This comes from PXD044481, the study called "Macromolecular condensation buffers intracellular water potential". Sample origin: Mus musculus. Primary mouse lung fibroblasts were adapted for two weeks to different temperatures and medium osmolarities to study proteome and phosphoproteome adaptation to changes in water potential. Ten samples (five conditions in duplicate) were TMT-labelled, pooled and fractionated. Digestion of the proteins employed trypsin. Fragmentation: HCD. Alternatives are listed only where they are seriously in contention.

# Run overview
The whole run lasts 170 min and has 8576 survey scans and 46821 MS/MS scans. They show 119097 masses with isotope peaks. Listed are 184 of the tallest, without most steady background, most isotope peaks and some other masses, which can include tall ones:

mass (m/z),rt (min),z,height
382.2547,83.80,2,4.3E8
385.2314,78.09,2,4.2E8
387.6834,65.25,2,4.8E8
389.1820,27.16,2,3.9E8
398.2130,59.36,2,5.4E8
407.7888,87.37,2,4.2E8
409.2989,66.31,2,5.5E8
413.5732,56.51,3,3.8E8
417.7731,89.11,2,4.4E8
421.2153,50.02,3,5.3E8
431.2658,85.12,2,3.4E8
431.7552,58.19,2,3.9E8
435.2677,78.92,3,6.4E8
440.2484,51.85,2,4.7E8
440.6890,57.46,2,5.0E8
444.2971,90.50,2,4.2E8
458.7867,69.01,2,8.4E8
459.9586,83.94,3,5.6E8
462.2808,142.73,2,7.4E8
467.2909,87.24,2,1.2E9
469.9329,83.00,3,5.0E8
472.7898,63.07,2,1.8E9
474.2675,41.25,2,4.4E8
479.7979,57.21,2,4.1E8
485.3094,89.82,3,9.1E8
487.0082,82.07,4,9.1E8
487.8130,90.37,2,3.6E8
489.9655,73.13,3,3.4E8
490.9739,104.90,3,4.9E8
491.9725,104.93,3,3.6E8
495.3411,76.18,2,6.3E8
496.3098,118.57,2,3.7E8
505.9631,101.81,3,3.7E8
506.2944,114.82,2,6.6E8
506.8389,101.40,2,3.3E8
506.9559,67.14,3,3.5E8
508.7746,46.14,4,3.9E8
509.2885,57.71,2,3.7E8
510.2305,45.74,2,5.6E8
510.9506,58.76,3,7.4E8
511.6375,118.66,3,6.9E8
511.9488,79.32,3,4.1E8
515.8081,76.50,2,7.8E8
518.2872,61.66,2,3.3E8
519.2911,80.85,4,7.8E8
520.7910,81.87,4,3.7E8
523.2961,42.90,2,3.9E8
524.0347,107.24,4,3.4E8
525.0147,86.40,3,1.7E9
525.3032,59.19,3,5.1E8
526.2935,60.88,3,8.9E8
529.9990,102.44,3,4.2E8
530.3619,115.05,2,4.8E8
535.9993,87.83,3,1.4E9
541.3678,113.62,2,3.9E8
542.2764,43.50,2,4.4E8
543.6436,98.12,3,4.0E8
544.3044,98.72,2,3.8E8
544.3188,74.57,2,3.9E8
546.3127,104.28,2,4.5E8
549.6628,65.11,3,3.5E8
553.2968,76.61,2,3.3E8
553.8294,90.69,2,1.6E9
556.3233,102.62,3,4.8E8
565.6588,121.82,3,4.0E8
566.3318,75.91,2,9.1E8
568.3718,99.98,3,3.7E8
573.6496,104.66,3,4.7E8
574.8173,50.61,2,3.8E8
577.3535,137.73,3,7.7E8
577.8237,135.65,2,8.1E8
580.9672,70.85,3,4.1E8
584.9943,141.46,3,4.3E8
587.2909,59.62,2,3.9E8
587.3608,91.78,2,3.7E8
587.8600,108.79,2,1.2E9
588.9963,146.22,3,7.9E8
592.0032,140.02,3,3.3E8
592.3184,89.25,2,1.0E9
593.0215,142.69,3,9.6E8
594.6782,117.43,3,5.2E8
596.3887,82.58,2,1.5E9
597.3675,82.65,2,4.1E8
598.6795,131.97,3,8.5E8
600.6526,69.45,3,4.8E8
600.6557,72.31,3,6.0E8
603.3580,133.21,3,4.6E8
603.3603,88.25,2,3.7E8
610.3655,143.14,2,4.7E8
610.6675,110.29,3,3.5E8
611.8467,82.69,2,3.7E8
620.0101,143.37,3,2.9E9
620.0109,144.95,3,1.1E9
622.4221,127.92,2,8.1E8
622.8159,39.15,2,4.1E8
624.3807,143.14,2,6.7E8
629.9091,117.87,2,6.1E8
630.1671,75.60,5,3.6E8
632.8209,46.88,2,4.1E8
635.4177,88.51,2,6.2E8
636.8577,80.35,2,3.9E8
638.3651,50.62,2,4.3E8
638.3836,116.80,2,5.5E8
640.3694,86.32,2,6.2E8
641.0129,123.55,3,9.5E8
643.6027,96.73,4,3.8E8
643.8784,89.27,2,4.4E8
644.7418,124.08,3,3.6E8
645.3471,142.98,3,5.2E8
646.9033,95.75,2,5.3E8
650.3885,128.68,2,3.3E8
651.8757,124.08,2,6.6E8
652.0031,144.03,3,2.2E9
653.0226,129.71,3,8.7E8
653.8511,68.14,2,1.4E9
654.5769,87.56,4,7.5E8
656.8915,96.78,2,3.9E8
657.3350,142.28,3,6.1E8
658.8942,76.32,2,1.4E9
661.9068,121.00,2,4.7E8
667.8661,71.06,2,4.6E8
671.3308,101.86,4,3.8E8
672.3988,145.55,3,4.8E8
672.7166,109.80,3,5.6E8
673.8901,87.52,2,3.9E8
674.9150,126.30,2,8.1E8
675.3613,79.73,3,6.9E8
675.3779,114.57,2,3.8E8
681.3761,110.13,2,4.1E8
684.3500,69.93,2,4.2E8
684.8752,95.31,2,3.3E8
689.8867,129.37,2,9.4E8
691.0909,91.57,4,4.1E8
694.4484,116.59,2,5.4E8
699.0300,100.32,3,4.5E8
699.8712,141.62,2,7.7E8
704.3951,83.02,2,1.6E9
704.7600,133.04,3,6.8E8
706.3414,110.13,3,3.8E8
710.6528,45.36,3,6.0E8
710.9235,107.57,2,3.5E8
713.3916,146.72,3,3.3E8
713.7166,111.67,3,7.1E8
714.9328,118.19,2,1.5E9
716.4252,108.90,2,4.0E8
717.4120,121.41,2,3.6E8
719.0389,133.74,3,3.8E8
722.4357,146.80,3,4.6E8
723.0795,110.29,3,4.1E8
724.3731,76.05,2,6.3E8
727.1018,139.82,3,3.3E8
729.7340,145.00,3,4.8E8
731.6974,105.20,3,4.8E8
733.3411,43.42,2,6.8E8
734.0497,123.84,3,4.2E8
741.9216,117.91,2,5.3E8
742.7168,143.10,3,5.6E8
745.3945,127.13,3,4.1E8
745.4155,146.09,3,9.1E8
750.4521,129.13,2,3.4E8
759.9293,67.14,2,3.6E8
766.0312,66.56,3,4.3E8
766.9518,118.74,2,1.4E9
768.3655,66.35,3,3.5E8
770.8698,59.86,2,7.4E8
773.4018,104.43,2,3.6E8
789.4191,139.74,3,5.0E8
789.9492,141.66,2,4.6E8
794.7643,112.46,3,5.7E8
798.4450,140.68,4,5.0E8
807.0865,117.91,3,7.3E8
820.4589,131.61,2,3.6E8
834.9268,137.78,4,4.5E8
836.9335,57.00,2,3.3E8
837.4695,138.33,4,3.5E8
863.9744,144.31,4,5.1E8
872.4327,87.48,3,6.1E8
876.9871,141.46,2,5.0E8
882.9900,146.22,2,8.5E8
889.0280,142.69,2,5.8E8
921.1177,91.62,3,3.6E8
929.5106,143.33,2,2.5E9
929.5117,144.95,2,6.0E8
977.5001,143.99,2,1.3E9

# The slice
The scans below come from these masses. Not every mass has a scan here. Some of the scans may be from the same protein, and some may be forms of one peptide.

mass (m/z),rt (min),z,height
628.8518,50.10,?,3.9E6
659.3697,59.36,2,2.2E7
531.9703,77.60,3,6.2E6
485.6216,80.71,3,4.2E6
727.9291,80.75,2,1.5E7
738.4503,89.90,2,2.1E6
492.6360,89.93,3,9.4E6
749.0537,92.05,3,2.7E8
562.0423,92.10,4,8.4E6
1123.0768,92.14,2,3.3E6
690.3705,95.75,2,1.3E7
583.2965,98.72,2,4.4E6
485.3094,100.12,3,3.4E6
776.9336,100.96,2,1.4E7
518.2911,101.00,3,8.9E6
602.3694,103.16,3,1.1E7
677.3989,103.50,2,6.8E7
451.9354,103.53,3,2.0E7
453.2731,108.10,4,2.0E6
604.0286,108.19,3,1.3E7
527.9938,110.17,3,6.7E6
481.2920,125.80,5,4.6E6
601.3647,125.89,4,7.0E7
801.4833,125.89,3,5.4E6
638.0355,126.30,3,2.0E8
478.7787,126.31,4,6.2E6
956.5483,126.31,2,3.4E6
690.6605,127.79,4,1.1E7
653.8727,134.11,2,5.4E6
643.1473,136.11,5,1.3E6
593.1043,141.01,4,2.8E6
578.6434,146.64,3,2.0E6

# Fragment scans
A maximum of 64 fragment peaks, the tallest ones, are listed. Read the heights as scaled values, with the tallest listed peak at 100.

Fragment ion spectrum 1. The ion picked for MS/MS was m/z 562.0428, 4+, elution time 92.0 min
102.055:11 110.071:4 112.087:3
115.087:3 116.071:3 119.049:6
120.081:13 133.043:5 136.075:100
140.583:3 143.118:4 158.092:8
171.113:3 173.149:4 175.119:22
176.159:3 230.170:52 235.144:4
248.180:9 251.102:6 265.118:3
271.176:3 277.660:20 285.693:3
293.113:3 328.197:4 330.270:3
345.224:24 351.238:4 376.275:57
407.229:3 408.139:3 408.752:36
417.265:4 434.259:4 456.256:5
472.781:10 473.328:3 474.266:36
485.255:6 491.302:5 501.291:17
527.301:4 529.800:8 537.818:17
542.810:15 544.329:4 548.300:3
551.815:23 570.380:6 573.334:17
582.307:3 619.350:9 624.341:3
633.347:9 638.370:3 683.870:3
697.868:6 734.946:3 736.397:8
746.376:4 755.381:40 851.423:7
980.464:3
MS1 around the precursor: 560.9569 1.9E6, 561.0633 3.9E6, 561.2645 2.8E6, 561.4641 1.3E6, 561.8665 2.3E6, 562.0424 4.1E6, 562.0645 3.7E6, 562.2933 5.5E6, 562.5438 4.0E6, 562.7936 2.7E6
Ranking:
- (tmt)-NK(tmt)DQGTYEDYVEGLR - 99%
What each peak is:
- 136.08: immonium Y
- 230.17: tag ion
- 755.38: b9 2+
- 474.27: y4
- 408.75: b3 2+
- 345.22: y3
- 551.82: b6 2+
- 175.12: y1
- 573.33: y5
- 501.29: b5 2+
- 542.81: b6-H2O 2+
- 102.06: immonium E
- 472.78: b4 2+
- 633.35: b7 2+
- 158.09: y1-NH3
- 736.40: y6
- 851.42: y7
- 697.87: b8 2+
- 456.26: y4-H2O
- 746.38: b9-H2O 2+
- 351.24: b2 2+
- 328.20: y3-NH3
- 143.12: internal GL-CO
- 271.18: y2-NH3
- 624.34: b7-H2O 2+
- 265.12: internal TY
- 293.11: internal YE
- 112.09: immonium R-NH3
- 171.11: internal GL
- 980.46: y8
- 408.14: internal YED

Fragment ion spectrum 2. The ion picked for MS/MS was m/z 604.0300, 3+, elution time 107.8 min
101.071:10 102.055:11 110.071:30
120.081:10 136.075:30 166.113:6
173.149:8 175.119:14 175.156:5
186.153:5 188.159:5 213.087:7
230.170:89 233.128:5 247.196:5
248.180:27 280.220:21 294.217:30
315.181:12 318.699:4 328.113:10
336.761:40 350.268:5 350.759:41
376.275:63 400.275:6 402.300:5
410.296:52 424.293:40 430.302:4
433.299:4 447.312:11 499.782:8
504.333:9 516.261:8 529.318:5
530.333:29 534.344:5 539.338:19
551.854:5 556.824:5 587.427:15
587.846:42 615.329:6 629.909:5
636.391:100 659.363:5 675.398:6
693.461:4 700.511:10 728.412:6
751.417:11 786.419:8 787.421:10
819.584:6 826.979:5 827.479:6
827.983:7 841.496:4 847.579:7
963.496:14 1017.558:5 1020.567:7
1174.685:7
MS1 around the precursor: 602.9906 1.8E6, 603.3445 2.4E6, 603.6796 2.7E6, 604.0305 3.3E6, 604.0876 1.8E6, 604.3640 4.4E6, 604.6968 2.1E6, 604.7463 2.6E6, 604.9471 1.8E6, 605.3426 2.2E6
Ranking:
- (tmt)-K(tmt)LFPDDPYK(tmt) - 99%
What each peak is:
- 636.39: y3
- 230.17: tag ion
- 376.28: y1
- 587.85: b6 2+
- 350.76: b2 2+
- 424.29: b3 2+
- 294.22: b1 2+
- 136.08: immonium Y
- 530.33: b5 2+
- 539.34: y2
- 587.43: b1
- 963.50: y6
- 751.42: y4
- 120.08: immonium F
- 700.51: b2
- 328.11: internal PDD
- 213.09: internal PD
- 847.58: b3
- 1174.69: b6
- 819.58: a3
- 318.70: y3 2+

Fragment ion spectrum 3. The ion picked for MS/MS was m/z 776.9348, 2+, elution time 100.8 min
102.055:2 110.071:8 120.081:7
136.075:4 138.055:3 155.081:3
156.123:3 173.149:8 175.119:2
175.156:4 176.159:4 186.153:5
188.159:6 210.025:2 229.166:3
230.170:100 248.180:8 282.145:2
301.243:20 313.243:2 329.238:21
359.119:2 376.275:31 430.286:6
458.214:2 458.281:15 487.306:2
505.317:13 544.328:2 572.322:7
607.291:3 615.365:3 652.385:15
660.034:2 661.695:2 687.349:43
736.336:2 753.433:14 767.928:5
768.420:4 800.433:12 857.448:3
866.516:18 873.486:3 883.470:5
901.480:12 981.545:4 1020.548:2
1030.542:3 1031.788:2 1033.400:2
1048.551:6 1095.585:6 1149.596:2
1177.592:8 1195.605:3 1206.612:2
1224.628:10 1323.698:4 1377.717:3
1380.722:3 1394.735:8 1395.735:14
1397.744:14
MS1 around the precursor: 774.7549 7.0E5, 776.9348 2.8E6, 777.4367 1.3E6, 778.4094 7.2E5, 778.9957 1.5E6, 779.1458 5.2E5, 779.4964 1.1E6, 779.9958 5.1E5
Ranking:
- (tmt)-VENDLTFEK(tmt) - 99%
What each peak is:
- 230.17: tag ion
- 687.35: b4
- 376.28: y1
- 329.24: b1
- 301.24: a1
- 866.52: y5
- 458.28: b2
- 652.39: y3
- 753.43: y4
- 505.32: y2
- 901.48: b6
- 800.43: b5
- 1224.63: y8
- 1177.59: b8
- 120.08: immonium F
- 572.32: b3
- 430.29: a2
- 1095.59: y7
- 1048.55: b7
- 767.93: p-H2O 2+
- 883.47: b6-H2O
- 768.42: p-NH3 2+
- 981.55: y6
- 1030.54: b7-H2O
- 873.49: a6
- 102.06: immonium E
- 1206.61: y8-H2O
- 487.31: y2-H2O
- 1020.55: a7
- 359.12: internal END
- 1149.60: a8
- 544.33: a3

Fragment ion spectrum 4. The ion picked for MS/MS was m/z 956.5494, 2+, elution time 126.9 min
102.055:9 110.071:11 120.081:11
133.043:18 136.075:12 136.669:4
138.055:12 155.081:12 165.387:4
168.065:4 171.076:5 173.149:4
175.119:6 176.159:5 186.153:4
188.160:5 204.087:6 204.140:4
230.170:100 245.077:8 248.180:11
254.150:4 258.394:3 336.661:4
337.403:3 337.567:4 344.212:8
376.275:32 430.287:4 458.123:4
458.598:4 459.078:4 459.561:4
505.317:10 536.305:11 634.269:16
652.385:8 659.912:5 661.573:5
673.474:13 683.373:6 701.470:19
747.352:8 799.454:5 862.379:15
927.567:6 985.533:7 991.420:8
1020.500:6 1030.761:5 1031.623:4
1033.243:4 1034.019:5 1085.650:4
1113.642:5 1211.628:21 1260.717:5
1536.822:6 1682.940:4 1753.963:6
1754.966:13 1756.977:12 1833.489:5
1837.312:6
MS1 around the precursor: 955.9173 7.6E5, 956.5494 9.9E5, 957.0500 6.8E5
Ranking:
- (tmt)-NK(tmt)PEWFFEK(tmt) - 99%
What each peak is:
- 230.17: tag ion
- 376.28: y1
- 1211.63: y7
- 701.47: b2
- 673.47: a2
- 120.08: immonium F
- 505.32: y2
- 102.06: immonium E
- 344.21: b1
- 652.39: y3
- 985.53: y5
- 1536.82: b8
- 927.57: b4
- 1260.72: b6
- 799.45: y4
- 1113.64: b5
- 1085.65: a5

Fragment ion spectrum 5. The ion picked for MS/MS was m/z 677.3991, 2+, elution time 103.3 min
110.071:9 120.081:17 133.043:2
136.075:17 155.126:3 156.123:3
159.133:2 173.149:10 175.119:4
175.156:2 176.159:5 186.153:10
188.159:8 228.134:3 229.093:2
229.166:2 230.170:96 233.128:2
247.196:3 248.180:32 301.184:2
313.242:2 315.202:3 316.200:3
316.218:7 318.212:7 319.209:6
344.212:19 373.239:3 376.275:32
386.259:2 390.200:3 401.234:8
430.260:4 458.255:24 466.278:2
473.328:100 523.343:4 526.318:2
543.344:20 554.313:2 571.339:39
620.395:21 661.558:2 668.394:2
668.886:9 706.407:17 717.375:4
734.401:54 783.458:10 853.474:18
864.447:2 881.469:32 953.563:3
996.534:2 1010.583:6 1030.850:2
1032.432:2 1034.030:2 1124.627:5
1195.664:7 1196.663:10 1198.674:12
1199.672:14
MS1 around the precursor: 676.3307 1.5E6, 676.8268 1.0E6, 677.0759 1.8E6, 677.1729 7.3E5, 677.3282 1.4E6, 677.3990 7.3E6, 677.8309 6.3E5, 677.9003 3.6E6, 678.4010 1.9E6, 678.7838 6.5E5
Ranking:
- (tmt)-NGGLYFPK(tmt) - 99%
What each peak is:
- 473.33: y2
- 230.17: tag ion
- 734.40: b5
- 571.34: b4
- 881.47: b6
- 376.28: y1
- 458.26: b3
- 620.40: y3
- 543.34: a4
- 344.21: b1
- 853.47: a6
- 706.41: a5
- 120.08: immonium F
- 136.08: immonium Y
- 783.46: y4
- 668.89: p-NH3 2+
- 401.23: b2
- 316.22: a1
- 1010.58: y7
- 717.38: b5-NH3
- 430.26: a3
- 953.56: y6
- 373.24: a2
- 228.13: internal GGL
- 668.39: p-H2O 2+
- 554.31: b4-NH3
- 864.45: b6-NH3

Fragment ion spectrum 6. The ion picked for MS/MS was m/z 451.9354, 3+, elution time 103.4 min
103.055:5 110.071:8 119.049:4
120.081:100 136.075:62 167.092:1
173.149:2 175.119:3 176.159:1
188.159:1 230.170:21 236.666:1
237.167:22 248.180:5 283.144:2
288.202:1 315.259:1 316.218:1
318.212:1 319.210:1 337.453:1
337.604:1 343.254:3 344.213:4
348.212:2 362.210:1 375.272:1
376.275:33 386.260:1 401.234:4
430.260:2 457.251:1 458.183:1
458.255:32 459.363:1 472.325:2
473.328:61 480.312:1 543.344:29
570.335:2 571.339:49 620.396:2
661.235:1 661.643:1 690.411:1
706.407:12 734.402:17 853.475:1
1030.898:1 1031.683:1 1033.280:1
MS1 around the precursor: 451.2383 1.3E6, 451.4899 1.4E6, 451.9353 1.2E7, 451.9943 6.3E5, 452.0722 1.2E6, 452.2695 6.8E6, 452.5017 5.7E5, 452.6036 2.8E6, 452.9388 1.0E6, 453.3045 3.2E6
Same neutral mass as scan 5, at another charge and at about the same time. Shared peaks include scan 5's b1, b2, b3, b4, b5, y1, y2 and y3.
Ranking:
- (tmt)-NGGLYFPK(tmt) - 99%
What each peak is:
- 120.08: immonium F
- 136.08: immonium Y
- 473.33: y2
- 571.34: b4
- 376.28: y1
- 458.26: b3
- 543.34: a4
- 237.17: y2 2+
- 230.17: tag ion
- 734.40: b5
- 706.41: a5
- 401.23: b2
- 344.21: b1
- 620.40: y3
- 430.26: a3
- 316.22: a1

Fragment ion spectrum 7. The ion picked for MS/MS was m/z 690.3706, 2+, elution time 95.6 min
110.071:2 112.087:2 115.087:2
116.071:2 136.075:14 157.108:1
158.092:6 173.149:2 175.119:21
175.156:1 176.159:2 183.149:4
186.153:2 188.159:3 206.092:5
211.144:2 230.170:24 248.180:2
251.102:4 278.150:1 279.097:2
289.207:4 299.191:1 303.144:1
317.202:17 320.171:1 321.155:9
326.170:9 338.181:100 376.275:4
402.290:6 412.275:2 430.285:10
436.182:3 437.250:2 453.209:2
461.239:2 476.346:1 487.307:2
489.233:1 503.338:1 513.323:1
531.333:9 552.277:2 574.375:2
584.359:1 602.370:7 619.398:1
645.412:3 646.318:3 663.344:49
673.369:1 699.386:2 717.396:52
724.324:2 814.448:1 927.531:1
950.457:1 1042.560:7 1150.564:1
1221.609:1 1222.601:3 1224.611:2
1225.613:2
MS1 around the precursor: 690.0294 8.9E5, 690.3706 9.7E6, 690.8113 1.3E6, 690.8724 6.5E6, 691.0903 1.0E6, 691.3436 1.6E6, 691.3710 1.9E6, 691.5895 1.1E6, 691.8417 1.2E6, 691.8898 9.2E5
Ranking:
- (tmt)-SITADPLDYR - 99%
What each peak is:
- 338.18: y2
- 717.40: b5
- 663.34: y5
- 230.17: tag ion
- 175.12: y1
- 317.20: b1
- 136.08: immonium Y
- 430.29: b2
- 326.17: internal DPL
- 531.33: b3
- 321.16: y2-NH3
- 602.37: b4
- 1042.56: b8
- 402.29: a2
- 158.09: y1-NH3
- 289.21: a1
- 251.10: internal DY-CO
- 183.15: internal PL-CO
- 646.32: y5-NH3
- 436.18: y3-NH3
- 112.09: immonium R-NH3
- 574.38: a4
- 699.39: b5-H2O
- 279.10: internal DY
- 453.21: y3
- 211.14: internal PL
- 412.28: b2-H2O
- 513.32: b3-H2O
- 157.11: y1-H2O
- 584.36: b4-H2O
- 503.34: a3
- 814.45: b6
- 927.53: b7
- 489.23: internal PLDY
- 950.46: y8
- 320.17: y2-H2O

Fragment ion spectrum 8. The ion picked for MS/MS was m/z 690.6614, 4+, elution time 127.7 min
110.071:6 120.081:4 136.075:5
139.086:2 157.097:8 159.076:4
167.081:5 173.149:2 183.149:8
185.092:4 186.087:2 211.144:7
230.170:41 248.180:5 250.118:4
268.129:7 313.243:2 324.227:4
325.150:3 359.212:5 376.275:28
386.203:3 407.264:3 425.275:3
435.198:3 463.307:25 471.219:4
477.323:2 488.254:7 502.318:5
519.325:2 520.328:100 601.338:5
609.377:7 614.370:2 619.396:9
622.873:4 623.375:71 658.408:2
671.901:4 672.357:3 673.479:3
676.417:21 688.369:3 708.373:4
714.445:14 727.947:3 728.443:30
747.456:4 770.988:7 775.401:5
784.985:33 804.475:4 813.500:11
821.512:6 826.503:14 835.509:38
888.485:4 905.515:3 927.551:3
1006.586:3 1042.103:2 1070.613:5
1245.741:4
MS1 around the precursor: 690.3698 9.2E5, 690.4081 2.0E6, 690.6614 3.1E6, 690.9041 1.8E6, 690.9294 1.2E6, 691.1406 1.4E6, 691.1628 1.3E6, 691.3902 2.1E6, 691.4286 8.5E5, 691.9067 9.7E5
Ranking: not identified

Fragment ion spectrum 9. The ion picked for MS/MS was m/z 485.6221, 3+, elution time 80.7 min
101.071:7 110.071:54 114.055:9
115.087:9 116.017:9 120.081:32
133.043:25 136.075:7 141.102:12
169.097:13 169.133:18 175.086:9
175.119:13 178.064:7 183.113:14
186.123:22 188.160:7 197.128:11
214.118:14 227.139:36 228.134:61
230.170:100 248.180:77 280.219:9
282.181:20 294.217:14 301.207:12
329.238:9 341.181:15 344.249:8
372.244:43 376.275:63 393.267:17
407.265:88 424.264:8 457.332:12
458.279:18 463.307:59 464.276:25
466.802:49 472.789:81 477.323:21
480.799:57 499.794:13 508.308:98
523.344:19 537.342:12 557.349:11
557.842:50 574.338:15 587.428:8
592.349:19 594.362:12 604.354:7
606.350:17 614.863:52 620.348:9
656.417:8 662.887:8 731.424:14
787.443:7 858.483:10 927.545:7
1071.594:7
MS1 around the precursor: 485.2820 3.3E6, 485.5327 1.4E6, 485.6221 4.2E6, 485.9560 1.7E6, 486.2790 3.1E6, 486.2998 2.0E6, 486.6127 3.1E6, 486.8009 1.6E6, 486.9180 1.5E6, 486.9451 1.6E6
Ranking:
- (ac)-ALNVAPVRDTK(tmt) - 99%
What each peak is:
- 230.17: tag ion
- 508.31: y7 2+
- 472.79: y6 2+
- 376.28: y1
- 614.86: y9 2+
- 557.84: y8 2+
- 227.14: b2
- 464.28: y6-NH3 2+
- 477.32: y2
- 592.35: y3
- 606.35: y9-NH3 2+
- 574.34: y3-H2O
- 341.18: b3
- 731.42: y4-NH3
- 499.79: y7-NH3 2+
- 114.06: b1
- 424.26: y5 2+
- 662.89: y10-NH3 2+
- 927.55: y6-NH3

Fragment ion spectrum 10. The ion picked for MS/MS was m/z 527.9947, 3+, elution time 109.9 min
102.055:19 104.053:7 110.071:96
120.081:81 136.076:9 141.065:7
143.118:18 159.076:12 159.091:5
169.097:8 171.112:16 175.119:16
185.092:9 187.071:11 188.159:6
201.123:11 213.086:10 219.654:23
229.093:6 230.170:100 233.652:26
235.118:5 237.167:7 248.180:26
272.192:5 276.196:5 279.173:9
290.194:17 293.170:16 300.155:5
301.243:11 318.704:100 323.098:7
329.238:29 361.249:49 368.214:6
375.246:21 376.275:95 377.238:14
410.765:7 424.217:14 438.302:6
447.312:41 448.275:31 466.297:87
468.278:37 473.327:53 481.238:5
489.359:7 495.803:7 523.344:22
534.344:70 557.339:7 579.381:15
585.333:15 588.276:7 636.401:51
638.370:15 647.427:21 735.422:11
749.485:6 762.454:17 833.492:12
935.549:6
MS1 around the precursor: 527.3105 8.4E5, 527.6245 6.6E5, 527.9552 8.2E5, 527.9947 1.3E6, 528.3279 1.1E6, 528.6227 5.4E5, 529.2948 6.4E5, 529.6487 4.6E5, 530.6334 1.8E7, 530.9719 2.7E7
Ranking:
- (tmt)-VHLGIADLSAK(tmt) - 99%
What each peak is:
- 318.70: b4 2+
- 230.17: tag ion
- 110.07: immonium H
- 376.28: y1
- 466.30: b2
- 534.34: y3
- 636.40: b4
- 447.31: y2
- 468.28: b7 2+
- 329.24: b1
- 233.65: b2 2+
- 647.43: y4
- 375.25: b5 2+
- 143.12: internal LG-CO
- 290.19: b3 2+
- 762.45: y5
- 171.11: internal LG
- 579.38: b3
- 159.08: internal SA
- 833.49: y6
- 301.24: a1
- 201.12: internal LS
- 187.07: internal AD
- 141.07: internal SA-H2O
- 410.77: b6 2+
- 438.30: a2
- 935.55: b7
- 749.49: b5
- 300.16: internal IAD

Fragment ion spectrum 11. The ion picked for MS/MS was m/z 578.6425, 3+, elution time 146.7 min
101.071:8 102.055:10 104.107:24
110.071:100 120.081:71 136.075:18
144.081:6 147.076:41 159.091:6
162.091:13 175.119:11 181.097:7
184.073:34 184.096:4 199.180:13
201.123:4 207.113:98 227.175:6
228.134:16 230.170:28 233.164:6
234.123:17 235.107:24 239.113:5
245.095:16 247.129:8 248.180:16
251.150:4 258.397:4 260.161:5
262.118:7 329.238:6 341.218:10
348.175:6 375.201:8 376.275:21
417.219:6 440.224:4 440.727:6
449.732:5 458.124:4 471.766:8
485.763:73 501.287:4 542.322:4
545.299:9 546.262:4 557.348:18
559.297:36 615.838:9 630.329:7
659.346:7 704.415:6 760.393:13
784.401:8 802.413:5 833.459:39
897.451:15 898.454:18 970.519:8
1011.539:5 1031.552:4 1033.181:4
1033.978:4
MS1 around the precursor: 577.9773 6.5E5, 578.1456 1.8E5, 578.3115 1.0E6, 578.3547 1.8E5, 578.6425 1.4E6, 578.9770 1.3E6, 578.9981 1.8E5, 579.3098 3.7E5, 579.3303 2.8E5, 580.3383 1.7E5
Ranking:
- (tmt)-VLDFEHFLPM(ox)LQ - 80%
- (tmt)-VLDFEHFLP(ox)MLQ - 15%
The peaks do not settle the modification site.
What each peak is for the leading candidate:
- 110.07: immonium H
- 485.76: b6 2+
- 120.08: immonium F
- 147.08: y1
- 833.46: b5
- 559.30: b7 2+
- 230.17: tag ion
- 557.35: b3
- 245.10: internal PM(ox)
- 102.06: immonium E
- 615.84: b8 2+
- 101.07: immonium Q
- 970.52: b6
- 704.42: b4
- 329.24: b1
- 260.16: y2

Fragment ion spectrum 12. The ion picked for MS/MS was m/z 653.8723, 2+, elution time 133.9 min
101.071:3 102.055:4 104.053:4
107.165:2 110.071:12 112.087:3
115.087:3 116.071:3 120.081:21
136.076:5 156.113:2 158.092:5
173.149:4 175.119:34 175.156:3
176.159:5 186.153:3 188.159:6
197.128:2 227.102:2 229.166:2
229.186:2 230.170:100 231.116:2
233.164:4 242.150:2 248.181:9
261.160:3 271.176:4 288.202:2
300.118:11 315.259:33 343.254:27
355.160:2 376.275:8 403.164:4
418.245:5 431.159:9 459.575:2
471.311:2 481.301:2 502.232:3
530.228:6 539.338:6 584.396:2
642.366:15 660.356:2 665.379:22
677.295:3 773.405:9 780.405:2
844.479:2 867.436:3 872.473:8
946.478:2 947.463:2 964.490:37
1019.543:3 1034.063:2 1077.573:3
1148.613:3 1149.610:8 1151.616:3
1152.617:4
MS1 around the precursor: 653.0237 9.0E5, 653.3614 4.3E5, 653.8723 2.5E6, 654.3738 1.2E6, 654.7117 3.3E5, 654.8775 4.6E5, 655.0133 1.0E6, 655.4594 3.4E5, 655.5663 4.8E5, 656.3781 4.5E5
Ranking:
- (tmt)-IPSDMVFLR - 99%
What each peak is:
- 230.17: tag ion
- 964.49: y8
- 175.12: y1
- 315.26: a1
- 343.25: b1
- 665.38: y5
- 120.08: immonium F
- 642.37: b4
- 300.12: internal PSD
- 773.41: b5
- 431.16: internal PSDM
- 872.47: b6
- 530.23: internal PSDMV
- 158.09: y1-NH3
- 418.25: y3-NH3
- 104.05: immonium M
- 233.16: internal FL-CO
- 271.18: y2-NH3
- 677.30: internal PSDMVF
- 112.09: immonium R-NH3
- 1019.54: b7
- 867.44: y7
- 261.16: internal FL
- 288.20: y2
- 947.46: y8-NH3
- 231.12: internal MV
- 946.48: y8-H2O
- 844.48: a6
- 780.41: y6

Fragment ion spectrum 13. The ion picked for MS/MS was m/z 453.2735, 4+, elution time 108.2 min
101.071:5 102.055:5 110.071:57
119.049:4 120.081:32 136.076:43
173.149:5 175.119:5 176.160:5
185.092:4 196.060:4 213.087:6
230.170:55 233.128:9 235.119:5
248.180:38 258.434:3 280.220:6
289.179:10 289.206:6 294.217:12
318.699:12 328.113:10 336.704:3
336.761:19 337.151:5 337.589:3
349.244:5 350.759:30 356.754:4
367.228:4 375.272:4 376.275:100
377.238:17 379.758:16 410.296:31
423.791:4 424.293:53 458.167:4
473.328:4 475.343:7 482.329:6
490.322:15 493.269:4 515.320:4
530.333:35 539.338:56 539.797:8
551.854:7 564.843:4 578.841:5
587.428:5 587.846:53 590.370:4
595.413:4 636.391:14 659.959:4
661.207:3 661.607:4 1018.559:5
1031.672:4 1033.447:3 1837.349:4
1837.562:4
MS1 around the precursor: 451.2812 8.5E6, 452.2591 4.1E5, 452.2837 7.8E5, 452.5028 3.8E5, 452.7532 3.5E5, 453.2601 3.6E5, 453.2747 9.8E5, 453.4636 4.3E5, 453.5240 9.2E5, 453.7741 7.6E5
The same neutral mass as scan 2, at another charge and at about the same time. Recurring here: scan 2's b2 2+, b3 2+, b5 2+, b6 2+, y1, y2, y3 and y3 2+.
Ranking:
- (tmt)-K(tmt)LFPDDPYK(tmt) - 99%
What each peak is:
- 376.28: y1
- 539.34: y2
- 230.17: tag ion
- 587.85: b6 2+
- 424.29: b3 2+
- 136.08: immonium Y
- 530.33: b5 2+
- 120.08: immonium F
- 350.76: b2 2+
- 636.39: y3
- 318.70: y3 2+
- 294.22: b1 2+
- 328.11: internal PDD
- 213.09: internal PD
- 587.43: b1
- 578.84: b6-H2O 2+
- 185.09: internal PD-CO

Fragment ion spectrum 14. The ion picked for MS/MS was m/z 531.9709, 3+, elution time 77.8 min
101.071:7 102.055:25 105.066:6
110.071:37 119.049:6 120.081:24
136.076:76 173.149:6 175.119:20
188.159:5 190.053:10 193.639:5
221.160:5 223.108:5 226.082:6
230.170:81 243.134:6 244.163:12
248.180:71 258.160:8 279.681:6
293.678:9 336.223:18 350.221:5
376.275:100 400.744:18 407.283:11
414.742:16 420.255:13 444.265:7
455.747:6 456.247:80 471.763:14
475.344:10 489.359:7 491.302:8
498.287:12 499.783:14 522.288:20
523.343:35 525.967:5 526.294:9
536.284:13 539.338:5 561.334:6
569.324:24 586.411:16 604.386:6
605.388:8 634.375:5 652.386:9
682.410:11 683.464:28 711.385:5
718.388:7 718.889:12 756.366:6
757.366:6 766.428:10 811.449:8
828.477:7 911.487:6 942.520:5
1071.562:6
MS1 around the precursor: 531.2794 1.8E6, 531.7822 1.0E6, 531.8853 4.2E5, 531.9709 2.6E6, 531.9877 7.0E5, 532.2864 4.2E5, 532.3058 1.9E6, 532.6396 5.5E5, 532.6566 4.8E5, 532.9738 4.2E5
Ranking:
- (tmt)-REALENEFK(tmt) - 99%
What each peak is:
- 376.28: y1
- 230.17: tag ion
- 523.34: y2
- 102.06: immonium E
- 569.32: b3-NH3
- 120.08: immonium F
- 414.74: b5 2+
- 471.76: b6 2+
- 536.28: b7 2+
- 498.29: b2-NH3
- 682.41: b4-NH3
- 766.43: y4
- 293.68: b3 2+
- 526.29: p-NH3 3+
- 652.39: y3
- 258.16: b2 2+
- 811.45: b5-NH3
- 828.48: b5
- 1071.56: b7
- 634.38: y3-H2O
- 942.52: b6
- 350.22: b4 2+
- 525.97: p-H2O 3+
- 193.64: b1 2+

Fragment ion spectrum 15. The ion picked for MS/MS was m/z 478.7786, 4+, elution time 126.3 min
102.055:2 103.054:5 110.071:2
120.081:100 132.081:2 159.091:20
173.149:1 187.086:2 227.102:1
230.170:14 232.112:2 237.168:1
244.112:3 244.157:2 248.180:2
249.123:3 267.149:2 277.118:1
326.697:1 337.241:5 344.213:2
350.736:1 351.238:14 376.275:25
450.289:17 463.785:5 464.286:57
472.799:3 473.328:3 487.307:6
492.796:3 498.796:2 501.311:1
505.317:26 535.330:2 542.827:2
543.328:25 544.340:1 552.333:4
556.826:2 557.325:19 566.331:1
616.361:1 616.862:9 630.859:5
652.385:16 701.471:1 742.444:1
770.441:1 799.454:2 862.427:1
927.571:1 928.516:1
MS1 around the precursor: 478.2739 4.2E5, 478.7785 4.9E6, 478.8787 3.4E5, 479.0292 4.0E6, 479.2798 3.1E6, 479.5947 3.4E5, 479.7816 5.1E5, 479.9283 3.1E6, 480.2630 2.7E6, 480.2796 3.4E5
The same neutral mass as scan 4, at another charge. Shared peaks include that scan's b1, b2, b4, y1, y2, y3 and y4.
Ranking:
- (tmt)-NK(tmt)PEWFFEK(tmt) - 99%
What each peak is:
- 120.08: immonium F
- 464.29: b4 2+
- 505.32: y2
- 376.28: y1
- 159.09: immonium W
- 557.33: b5 2+
- 652.39: y3
- 351.24: b2 2+
- 230.17: tag ion
- 487.31: y2-H2O
- 630.86: b6 2+
- 249.12: internal FE-CO
- 102.06: immonium E
- 344.21: b1
- 244.16: y2-H2O 2+
- 799.45: y4
- 927.57: b4
- 227.10: internal PE
- 701.47: b2
- 277.12: internal FE
- 770.44: internal K(tmt)PEW
- 326.70: y3 2+

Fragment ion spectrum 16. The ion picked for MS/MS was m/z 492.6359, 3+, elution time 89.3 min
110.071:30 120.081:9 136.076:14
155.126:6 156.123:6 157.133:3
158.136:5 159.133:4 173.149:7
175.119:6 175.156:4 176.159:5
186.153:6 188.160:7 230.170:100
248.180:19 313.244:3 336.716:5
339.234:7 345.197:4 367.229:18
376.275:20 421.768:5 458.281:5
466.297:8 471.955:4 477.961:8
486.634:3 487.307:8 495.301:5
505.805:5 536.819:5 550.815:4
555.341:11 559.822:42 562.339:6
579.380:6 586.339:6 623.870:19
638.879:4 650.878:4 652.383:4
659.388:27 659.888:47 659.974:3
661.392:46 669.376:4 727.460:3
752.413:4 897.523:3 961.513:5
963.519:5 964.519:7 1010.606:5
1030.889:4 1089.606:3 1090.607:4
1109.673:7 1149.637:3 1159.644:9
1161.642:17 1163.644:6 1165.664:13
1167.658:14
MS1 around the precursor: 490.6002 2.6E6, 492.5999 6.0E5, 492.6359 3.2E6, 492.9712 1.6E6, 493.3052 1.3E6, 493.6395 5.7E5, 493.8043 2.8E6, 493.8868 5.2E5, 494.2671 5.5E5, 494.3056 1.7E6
Ranking:
- (tmt)-HVLVTLGEK(tmt), carrying a sodium ion in place of a proton (+21.982 Da) at an undetermined site - 90%
What each peak is:
- 230.17: tag ion
- 110.07: immonium H
- 376.28: y1
- 367.23: b1
- 555.34: y8 2+
- 466.30: b2
- 339.23: a1
- 1109.67: y8
- 579.38: b3
- 1010.61: y7
- 505.81: y7 2+
- 550.82: b8 2+
- 486.63: p-H2O 3+
- 897.52: y6

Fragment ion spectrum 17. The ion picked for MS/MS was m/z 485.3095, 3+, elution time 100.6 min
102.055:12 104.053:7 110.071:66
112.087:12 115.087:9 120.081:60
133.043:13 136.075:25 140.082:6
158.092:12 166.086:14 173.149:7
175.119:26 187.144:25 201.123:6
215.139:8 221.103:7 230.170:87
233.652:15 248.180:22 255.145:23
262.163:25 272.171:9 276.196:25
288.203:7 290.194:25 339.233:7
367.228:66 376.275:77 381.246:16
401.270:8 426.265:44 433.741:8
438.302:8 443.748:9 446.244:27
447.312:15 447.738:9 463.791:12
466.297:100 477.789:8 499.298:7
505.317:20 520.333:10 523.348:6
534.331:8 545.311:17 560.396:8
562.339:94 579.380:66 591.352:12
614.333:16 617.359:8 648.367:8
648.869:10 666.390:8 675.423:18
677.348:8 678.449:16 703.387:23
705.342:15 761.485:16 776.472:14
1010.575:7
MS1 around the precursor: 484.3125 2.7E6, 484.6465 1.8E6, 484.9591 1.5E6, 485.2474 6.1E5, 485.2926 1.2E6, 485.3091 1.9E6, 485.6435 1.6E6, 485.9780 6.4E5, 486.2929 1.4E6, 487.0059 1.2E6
Against scan 16, this peptide measures about 21.98 Da lighter. Shared peaks include that scan's b1, b2, b3 and y1.
Ranking:
- (tmt)-HVLVTLGEK(tmt) - 99%
What each peak is:
- 466.30: b2
- 562.34: y3
- 230.17: tag ion
- 376.28: y1
- 579.38: b3
- 110.07: immonium H
- 367.23: b1
- 187.14: internal TL-CO
- 290.19: b3 2+
- 505.32: y2
- 675.42: y4
- 545.31: y3-NH3
- 678.45: b4
- 381.25: b5-H2O 2+
- 761.49: b5-H2O
- 233.65: b2 2+
- 776.47: y5
- 102.06: immonium E
- 438.30: a2
- 215.14: internal TL
- 339.23: a1
- 201.12: internal VT

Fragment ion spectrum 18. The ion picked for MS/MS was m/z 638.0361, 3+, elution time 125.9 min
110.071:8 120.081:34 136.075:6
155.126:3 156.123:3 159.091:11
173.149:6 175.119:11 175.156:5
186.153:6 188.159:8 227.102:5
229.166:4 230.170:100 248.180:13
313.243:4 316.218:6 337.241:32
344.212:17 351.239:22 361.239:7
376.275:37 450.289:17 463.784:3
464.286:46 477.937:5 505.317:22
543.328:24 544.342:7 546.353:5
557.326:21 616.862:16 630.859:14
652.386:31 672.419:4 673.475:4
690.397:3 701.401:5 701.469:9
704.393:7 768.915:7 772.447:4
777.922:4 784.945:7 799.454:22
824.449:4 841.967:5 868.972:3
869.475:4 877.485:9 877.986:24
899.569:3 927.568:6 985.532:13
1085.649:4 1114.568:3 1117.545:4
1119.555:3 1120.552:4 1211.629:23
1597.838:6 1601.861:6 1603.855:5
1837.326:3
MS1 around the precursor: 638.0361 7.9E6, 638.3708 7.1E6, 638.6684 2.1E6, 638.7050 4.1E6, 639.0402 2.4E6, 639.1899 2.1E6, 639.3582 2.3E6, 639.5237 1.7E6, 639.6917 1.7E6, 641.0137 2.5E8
Same neutral mass as scan 15, in a different charge state and at about the same time. The peaks in common include that scan's b4, b4 2+, b5 2+, b6 2+, y1, y2, y3 and y4.
Ranking:
- (tmt)-NK(tmt)PEWFFEK(tmt) - 99%
What each peak is:
- 230.17: tag ion
- 464.29: b4 2+
- 376.28: y1
- 120.08: immonium F
- 652.39: y3
- 1211.63: y7
- 799.45: y4
- 351.24: b2 2+
- 505.32: y2
- 557.33: b5 2+
- 344.21: b1
- 630.86: b6 2+
- 985.53: y5
- 159.09: immonium W
- 701.47: b2
- 768.92: b8 2+
- 784.95: y8 2+
- 704.39: b7 2+
- 927.57: b4
- 316.22: a1
- 227.10: internal PE
- 673.48: a2
- 1114.57: y6
- 899.57: a4

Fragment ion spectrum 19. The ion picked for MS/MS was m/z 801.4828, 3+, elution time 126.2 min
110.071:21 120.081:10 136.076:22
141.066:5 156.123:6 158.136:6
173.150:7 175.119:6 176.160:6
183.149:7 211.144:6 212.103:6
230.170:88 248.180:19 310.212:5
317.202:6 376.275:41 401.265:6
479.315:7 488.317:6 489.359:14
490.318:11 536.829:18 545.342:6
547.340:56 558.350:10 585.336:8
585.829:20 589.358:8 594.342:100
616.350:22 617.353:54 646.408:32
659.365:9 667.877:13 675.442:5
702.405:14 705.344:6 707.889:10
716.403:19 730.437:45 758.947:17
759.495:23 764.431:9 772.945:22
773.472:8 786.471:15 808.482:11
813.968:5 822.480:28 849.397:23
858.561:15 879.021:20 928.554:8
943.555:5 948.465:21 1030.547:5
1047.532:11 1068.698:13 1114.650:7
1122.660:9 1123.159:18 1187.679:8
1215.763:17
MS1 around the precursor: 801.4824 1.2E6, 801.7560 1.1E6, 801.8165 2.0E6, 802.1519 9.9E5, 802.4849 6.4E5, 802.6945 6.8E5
Ranking:
- (tmt)-VK(tmt)DRDDFPIVLVGNK(tmt) - 99%
What each peak is:
- 594.34: b6 2+
- 230.17: tag ion
- 547.34: y3
- 376.28: y1
- 646.41: y4
- 822.48: b10 2+
- 759.50: y5
- 772.95: b9 2+
- 585.83: b6-NH3 2+
- 879.02: b11 2+
- 716.40: b8 2+
- 536.83: b5 2+
- 1215.76: y9
- 858.56: y6
- 667.88: b7 2+
- 1068.70: y8
- 490.32: y2
- 120.08: immonium F
- 707.89: b8-NH3 2+
- 659.37: b7-NH3 2+
- 764.43: b9-NH3 2+
- 585.34: b6-H2O 2+
- 1187.68: b6
- 928.55: b12 2+
- 479.32: b4 2+
- 183.15: internal PI-CO
- 401.27: b3 2+
- 211.14: internal PI
- 310.21: internal PIV
- 813.97: b10-NH3 2+

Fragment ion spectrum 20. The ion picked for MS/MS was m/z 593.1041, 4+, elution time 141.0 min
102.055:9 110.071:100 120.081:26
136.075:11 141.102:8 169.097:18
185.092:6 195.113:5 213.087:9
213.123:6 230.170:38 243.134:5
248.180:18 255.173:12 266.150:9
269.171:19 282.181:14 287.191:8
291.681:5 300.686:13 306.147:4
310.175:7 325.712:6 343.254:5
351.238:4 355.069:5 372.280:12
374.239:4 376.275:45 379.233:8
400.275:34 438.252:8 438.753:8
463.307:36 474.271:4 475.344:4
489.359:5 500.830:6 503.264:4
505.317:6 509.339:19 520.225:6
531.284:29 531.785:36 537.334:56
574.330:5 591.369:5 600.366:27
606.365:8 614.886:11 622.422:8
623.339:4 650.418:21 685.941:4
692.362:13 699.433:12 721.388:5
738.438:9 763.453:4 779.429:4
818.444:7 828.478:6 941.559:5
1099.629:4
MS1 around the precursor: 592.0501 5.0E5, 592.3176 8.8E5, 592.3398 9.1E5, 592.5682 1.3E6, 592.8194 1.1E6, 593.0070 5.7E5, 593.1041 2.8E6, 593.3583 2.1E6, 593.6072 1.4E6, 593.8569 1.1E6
Ranking:
- (tmt)-GLHLPPALLESALEVHSK(tmt) - 99%
What each peak is:
- 110.07: immonium H
- 537.33: b3
- 376.28: y1
- 230.17: tag ion
- 463.31: y2
- 400.28: b2
- 600.37: y3
- 650.42: b4
- 269.17: b3 2+
- 509.34: a3
- 169.10: internal PA
- 282.18: internal PAL
- 300.69: y3 2+
- 699.43: y4
- 372.28: a2
- 102.06: immonium E
- 266.15: internal PPA
- 141.10: internal PA-CO
- 622.42: a4
- 379.23: internal LPPA
- 287.19: b1
- 325.71: b4 2+
- 828.48: y5
- 291.68: y3-H2O 2+
- 195.11: internal PP
- 941.56: y6
- 243.13: internal LE
- 1099.63: y8
- 374.24: b5 2+

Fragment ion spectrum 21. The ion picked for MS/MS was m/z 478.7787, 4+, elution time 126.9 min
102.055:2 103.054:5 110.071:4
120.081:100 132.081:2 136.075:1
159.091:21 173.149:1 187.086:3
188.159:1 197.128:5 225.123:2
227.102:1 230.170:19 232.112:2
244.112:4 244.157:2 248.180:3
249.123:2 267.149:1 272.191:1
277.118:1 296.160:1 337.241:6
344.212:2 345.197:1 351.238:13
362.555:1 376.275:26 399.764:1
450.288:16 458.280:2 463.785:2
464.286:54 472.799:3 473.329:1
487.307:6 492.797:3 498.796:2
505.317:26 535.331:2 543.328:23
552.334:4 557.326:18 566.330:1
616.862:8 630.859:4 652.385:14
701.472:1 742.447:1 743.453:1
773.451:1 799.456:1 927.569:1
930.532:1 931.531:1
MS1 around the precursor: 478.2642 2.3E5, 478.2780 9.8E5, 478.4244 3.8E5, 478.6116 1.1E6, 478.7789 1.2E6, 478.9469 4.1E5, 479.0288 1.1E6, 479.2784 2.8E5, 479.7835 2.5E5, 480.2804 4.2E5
Same precursor as scan 15. The peaks in common include scan 15's b4, b4 2+, b5 2+, b6 2+, y1, y2, y3 and y4.
Ranking:
- (tmt)-NK(tmt)PEWFFEK(tmt) - 99%
What each peak is:
- 120.08: immonium F
- 464.29: b4 2+
- 376.28: y1
- 505.32: y2
- 159.09: immonium W
- 230.17: tag ion
- 557.33: b5 2+
- 652.39: y3
- 351.24: b2 2+
- 487.31: y2-H2O
- 630.86: b6 2+
- 249.12: internal FE-CO
- 102.06: immonium E
- 344.21: b1
- 244.16: y2-H2O 2+
- 227.10: internal PE
- 927.57: b4
- 799.46: y4
- 399.76: b3 2+
- 277.12: internal FE
- 701.47: b2

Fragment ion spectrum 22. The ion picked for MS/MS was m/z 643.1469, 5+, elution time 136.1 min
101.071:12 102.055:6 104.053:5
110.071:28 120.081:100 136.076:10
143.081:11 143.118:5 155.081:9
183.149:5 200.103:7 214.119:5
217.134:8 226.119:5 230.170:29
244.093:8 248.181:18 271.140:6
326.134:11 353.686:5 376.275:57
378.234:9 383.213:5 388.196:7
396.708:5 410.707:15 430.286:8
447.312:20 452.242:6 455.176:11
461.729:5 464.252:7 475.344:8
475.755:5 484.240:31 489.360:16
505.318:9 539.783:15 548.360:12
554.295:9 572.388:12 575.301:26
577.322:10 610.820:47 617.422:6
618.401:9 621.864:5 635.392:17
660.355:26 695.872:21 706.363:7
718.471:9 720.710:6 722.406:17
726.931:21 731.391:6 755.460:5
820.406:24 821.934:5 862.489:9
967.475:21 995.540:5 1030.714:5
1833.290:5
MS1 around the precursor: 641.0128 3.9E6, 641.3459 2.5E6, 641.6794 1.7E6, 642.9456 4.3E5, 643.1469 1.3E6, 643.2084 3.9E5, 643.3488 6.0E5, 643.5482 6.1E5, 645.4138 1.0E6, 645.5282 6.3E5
Ranking:
- (tmt)-AAQHQANQAAVAAQAAAAAATVMTQSTAK(tmt) via the M+1 peak - 90%
What each peak is:
- 376.28: y1
- 610.82: b10 2+
- 230.17: tag ion
- 110.07: immonium H
- 660.36: b11 2+
- 575.30: b9 2+
- 695.87: b12 2+
- 447.31: y2
- 635.39: y4
- 539.78: b8 2+
- 548.36: y3
- 101.07: immonium Q
- 430.29: y2-NH3
- 271.14: internal QAA
- 731.39: b13 2+
- 104.05: immonium M
- 214.12: internal AAA
- 475.76: b7 2+
- 383.21: b5 2+
- 821.93: b15-H2O 2+
- 995.54: y7

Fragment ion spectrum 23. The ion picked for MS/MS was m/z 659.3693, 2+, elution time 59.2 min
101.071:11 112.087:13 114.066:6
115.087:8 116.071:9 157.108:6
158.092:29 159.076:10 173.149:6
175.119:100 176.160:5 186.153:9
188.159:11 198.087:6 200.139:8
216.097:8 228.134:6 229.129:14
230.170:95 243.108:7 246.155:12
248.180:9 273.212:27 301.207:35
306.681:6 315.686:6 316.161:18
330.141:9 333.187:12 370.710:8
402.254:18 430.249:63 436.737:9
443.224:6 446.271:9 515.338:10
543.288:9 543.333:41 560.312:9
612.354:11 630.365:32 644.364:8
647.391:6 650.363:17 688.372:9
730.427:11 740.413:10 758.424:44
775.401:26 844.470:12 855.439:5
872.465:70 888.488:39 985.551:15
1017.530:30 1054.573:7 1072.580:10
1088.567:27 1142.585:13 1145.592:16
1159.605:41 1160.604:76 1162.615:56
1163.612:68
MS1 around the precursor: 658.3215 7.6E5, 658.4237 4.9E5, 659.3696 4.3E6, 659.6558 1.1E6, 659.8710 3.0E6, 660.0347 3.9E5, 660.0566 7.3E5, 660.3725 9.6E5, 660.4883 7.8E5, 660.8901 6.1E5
Ranking:
- (tmt)-AELSQNISAR - 99%
What each peak is:
- 175.12: y1
- 230.17: tag ion
- 872.47: b6
- 430.25: b2
- 758.42: b5
- 543.33: b3
- 888.49: y8
- 301.21: b1
- 630.37: b4
- 1017.53: y9
- 158.09: y1-NH3
- 273.21: a1
- 775.40: y7
- 402.25: a2
- 316.16: y3-NH3
- 650.36: p-H2O 2+
- 985.55: b7
- 229.13: y2-NH3
- 112.09: immonium R-NH3
- 844.47: a6
- 246.16: y2
- 333.19: y3
- 101.07: immonium Q
- 612.35: b4-H2O
- 730.43: a5
- 1072.58: b8
- 515.34: a3
- 159.08: internal SA
- 740.41: b5-H2O
- 543.29: y5-NH3
- 446.27: y4
- 330.14: internal SQN
- 560.31: y5
- 688.37: y6
- 216.10: internal SQ
- 200.14: internal NI-CO
- 1054.57: b8-H2O
- 243.11: internal QN
- 443.22: internal LSQN
- 157.11: y1-H2O
- 198.09: internal SQ-H2O
- 228.13: internal NI
- 855.44: b6-NH3

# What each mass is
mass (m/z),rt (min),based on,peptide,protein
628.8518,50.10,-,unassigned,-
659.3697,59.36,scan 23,(tmt)-AELSQNISAR,Wdr11
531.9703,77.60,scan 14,(tmt)-REALENEFK(tmt),Gsto1
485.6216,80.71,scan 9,(ac)-ALNVAPVRDTK(tmt),Mbnl2
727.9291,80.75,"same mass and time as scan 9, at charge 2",(ac)-ALNVAPVRDTK(tmt),Mbnl2
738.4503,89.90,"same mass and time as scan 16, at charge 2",(tmt)-HVLVTLGEK(tmt) with a sodium ion in place of a proton (+21.982 Da); the site is not settled,Myl6
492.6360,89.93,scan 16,"(tmt)-HVLVTLGEK(tmt) and a sodium ion in place of a proton (+21.982 Da), position not fixed by the fragments",Myl6
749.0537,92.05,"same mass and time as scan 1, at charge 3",(tmt)-NK(tmt)DQGTYEDYVEGLR,Myl6
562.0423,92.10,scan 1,(tmt)-NK(tmt)DQGTYEDYVEGLR,Myl6
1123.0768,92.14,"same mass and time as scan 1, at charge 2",(tmt)-NK(tmt)DQGTYEDYVEGLR,Myl6
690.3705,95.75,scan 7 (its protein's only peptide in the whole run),(tmt)-SITADPLDYR,Nup98 (rests on one peptide)
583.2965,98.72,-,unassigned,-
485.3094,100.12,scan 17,(tmt)-HVLVTLGEK(tmt),Myl6
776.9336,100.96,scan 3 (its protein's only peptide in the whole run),(tmt)-VENDLTFEK(tmt),Serpinb9b (rests on one peptide)
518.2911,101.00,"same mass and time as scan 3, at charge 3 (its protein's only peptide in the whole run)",(tmt)-VENDLTFEK(tmt),Serpinb9b (rests on one peptide)
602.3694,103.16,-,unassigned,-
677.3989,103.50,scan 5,(tmt)-NGGLYFPK(tmt),Gatm
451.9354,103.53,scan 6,(tmt)-NGGLYFPK(tmt),Gatm
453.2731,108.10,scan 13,(tmt)-K(tmt)LFPDDPYK(tmt),Gsto1
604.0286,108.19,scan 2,(tmt)-K(tmt)LFPDDPYK(tmt),Gsto1
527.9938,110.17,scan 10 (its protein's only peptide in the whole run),(tmt)-VHLGIADLSAK(tmt),Eeig2 (rests on one peptide)
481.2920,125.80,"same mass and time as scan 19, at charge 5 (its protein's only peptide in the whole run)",(tmt)-VK(tmt)DRDDFPIVLVGNK(tmt),Rras (rests on one peptide)
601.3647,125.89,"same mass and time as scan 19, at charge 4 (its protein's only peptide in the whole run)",(tmt)-VK(tmt)DRDDFPIVLVGNK(tmt),Rras (rests on one peptide)
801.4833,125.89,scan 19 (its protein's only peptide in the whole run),(tmt)-VK(tmt)DRDDFPIVLVGNK(tmt),Rras (rests on one peptide)
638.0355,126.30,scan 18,(tmt)-NK(tmt)PEWFFEK(tmt),Gsto1
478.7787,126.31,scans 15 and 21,(tmt)-NK(tmt)PEWFFEK(tmt),Gsto1
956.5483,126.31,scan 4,(tmt)-NK(tmt)PEWFFEK(tmt),Gsto1
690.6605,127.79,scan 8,unassigned,-
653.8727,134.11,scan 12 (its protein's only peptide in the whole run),(tmt)-IPSDMVFLR,Atp9b (rests on one peptide)
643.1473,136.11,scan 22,(tmt)-AAQHQANQAAVAAQAAAAAATVMTQSTAK(tmt) via the M+1 peak,Mbnl2
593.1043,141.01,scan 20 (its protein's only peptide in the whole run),(tmt)-GLHLPPALLESALEVHSK(tmt),Gtpbp6 (rests on one peptide)
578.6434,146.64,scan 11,(tmt)-VLDFEHFLPM(ox)LQ (site uncertain),Myl6

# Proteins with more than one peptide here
- Scans 1, 11, 16 and 17: 3 peptides of Myosin light polypeptide 6 (Myl6, Q60605). These scans cover residues 64-75, 80-94 and 111-119 of its 151 residues.
- Scans 2, 4, 13, 14, 15, 18 and 21: 3 peptides of Glutathione S-transferase omega-1 (Gsto1, O09131). These scans cover residues 58-66, 101-109 and 143-151 of its 240 residues.
- Scans 9 and 22: 2 peptides of Muscleblind-like protein 2 (Mbnl2, Q8C181). These scans cover residues 2-12 and 246-274 of its 373 residues.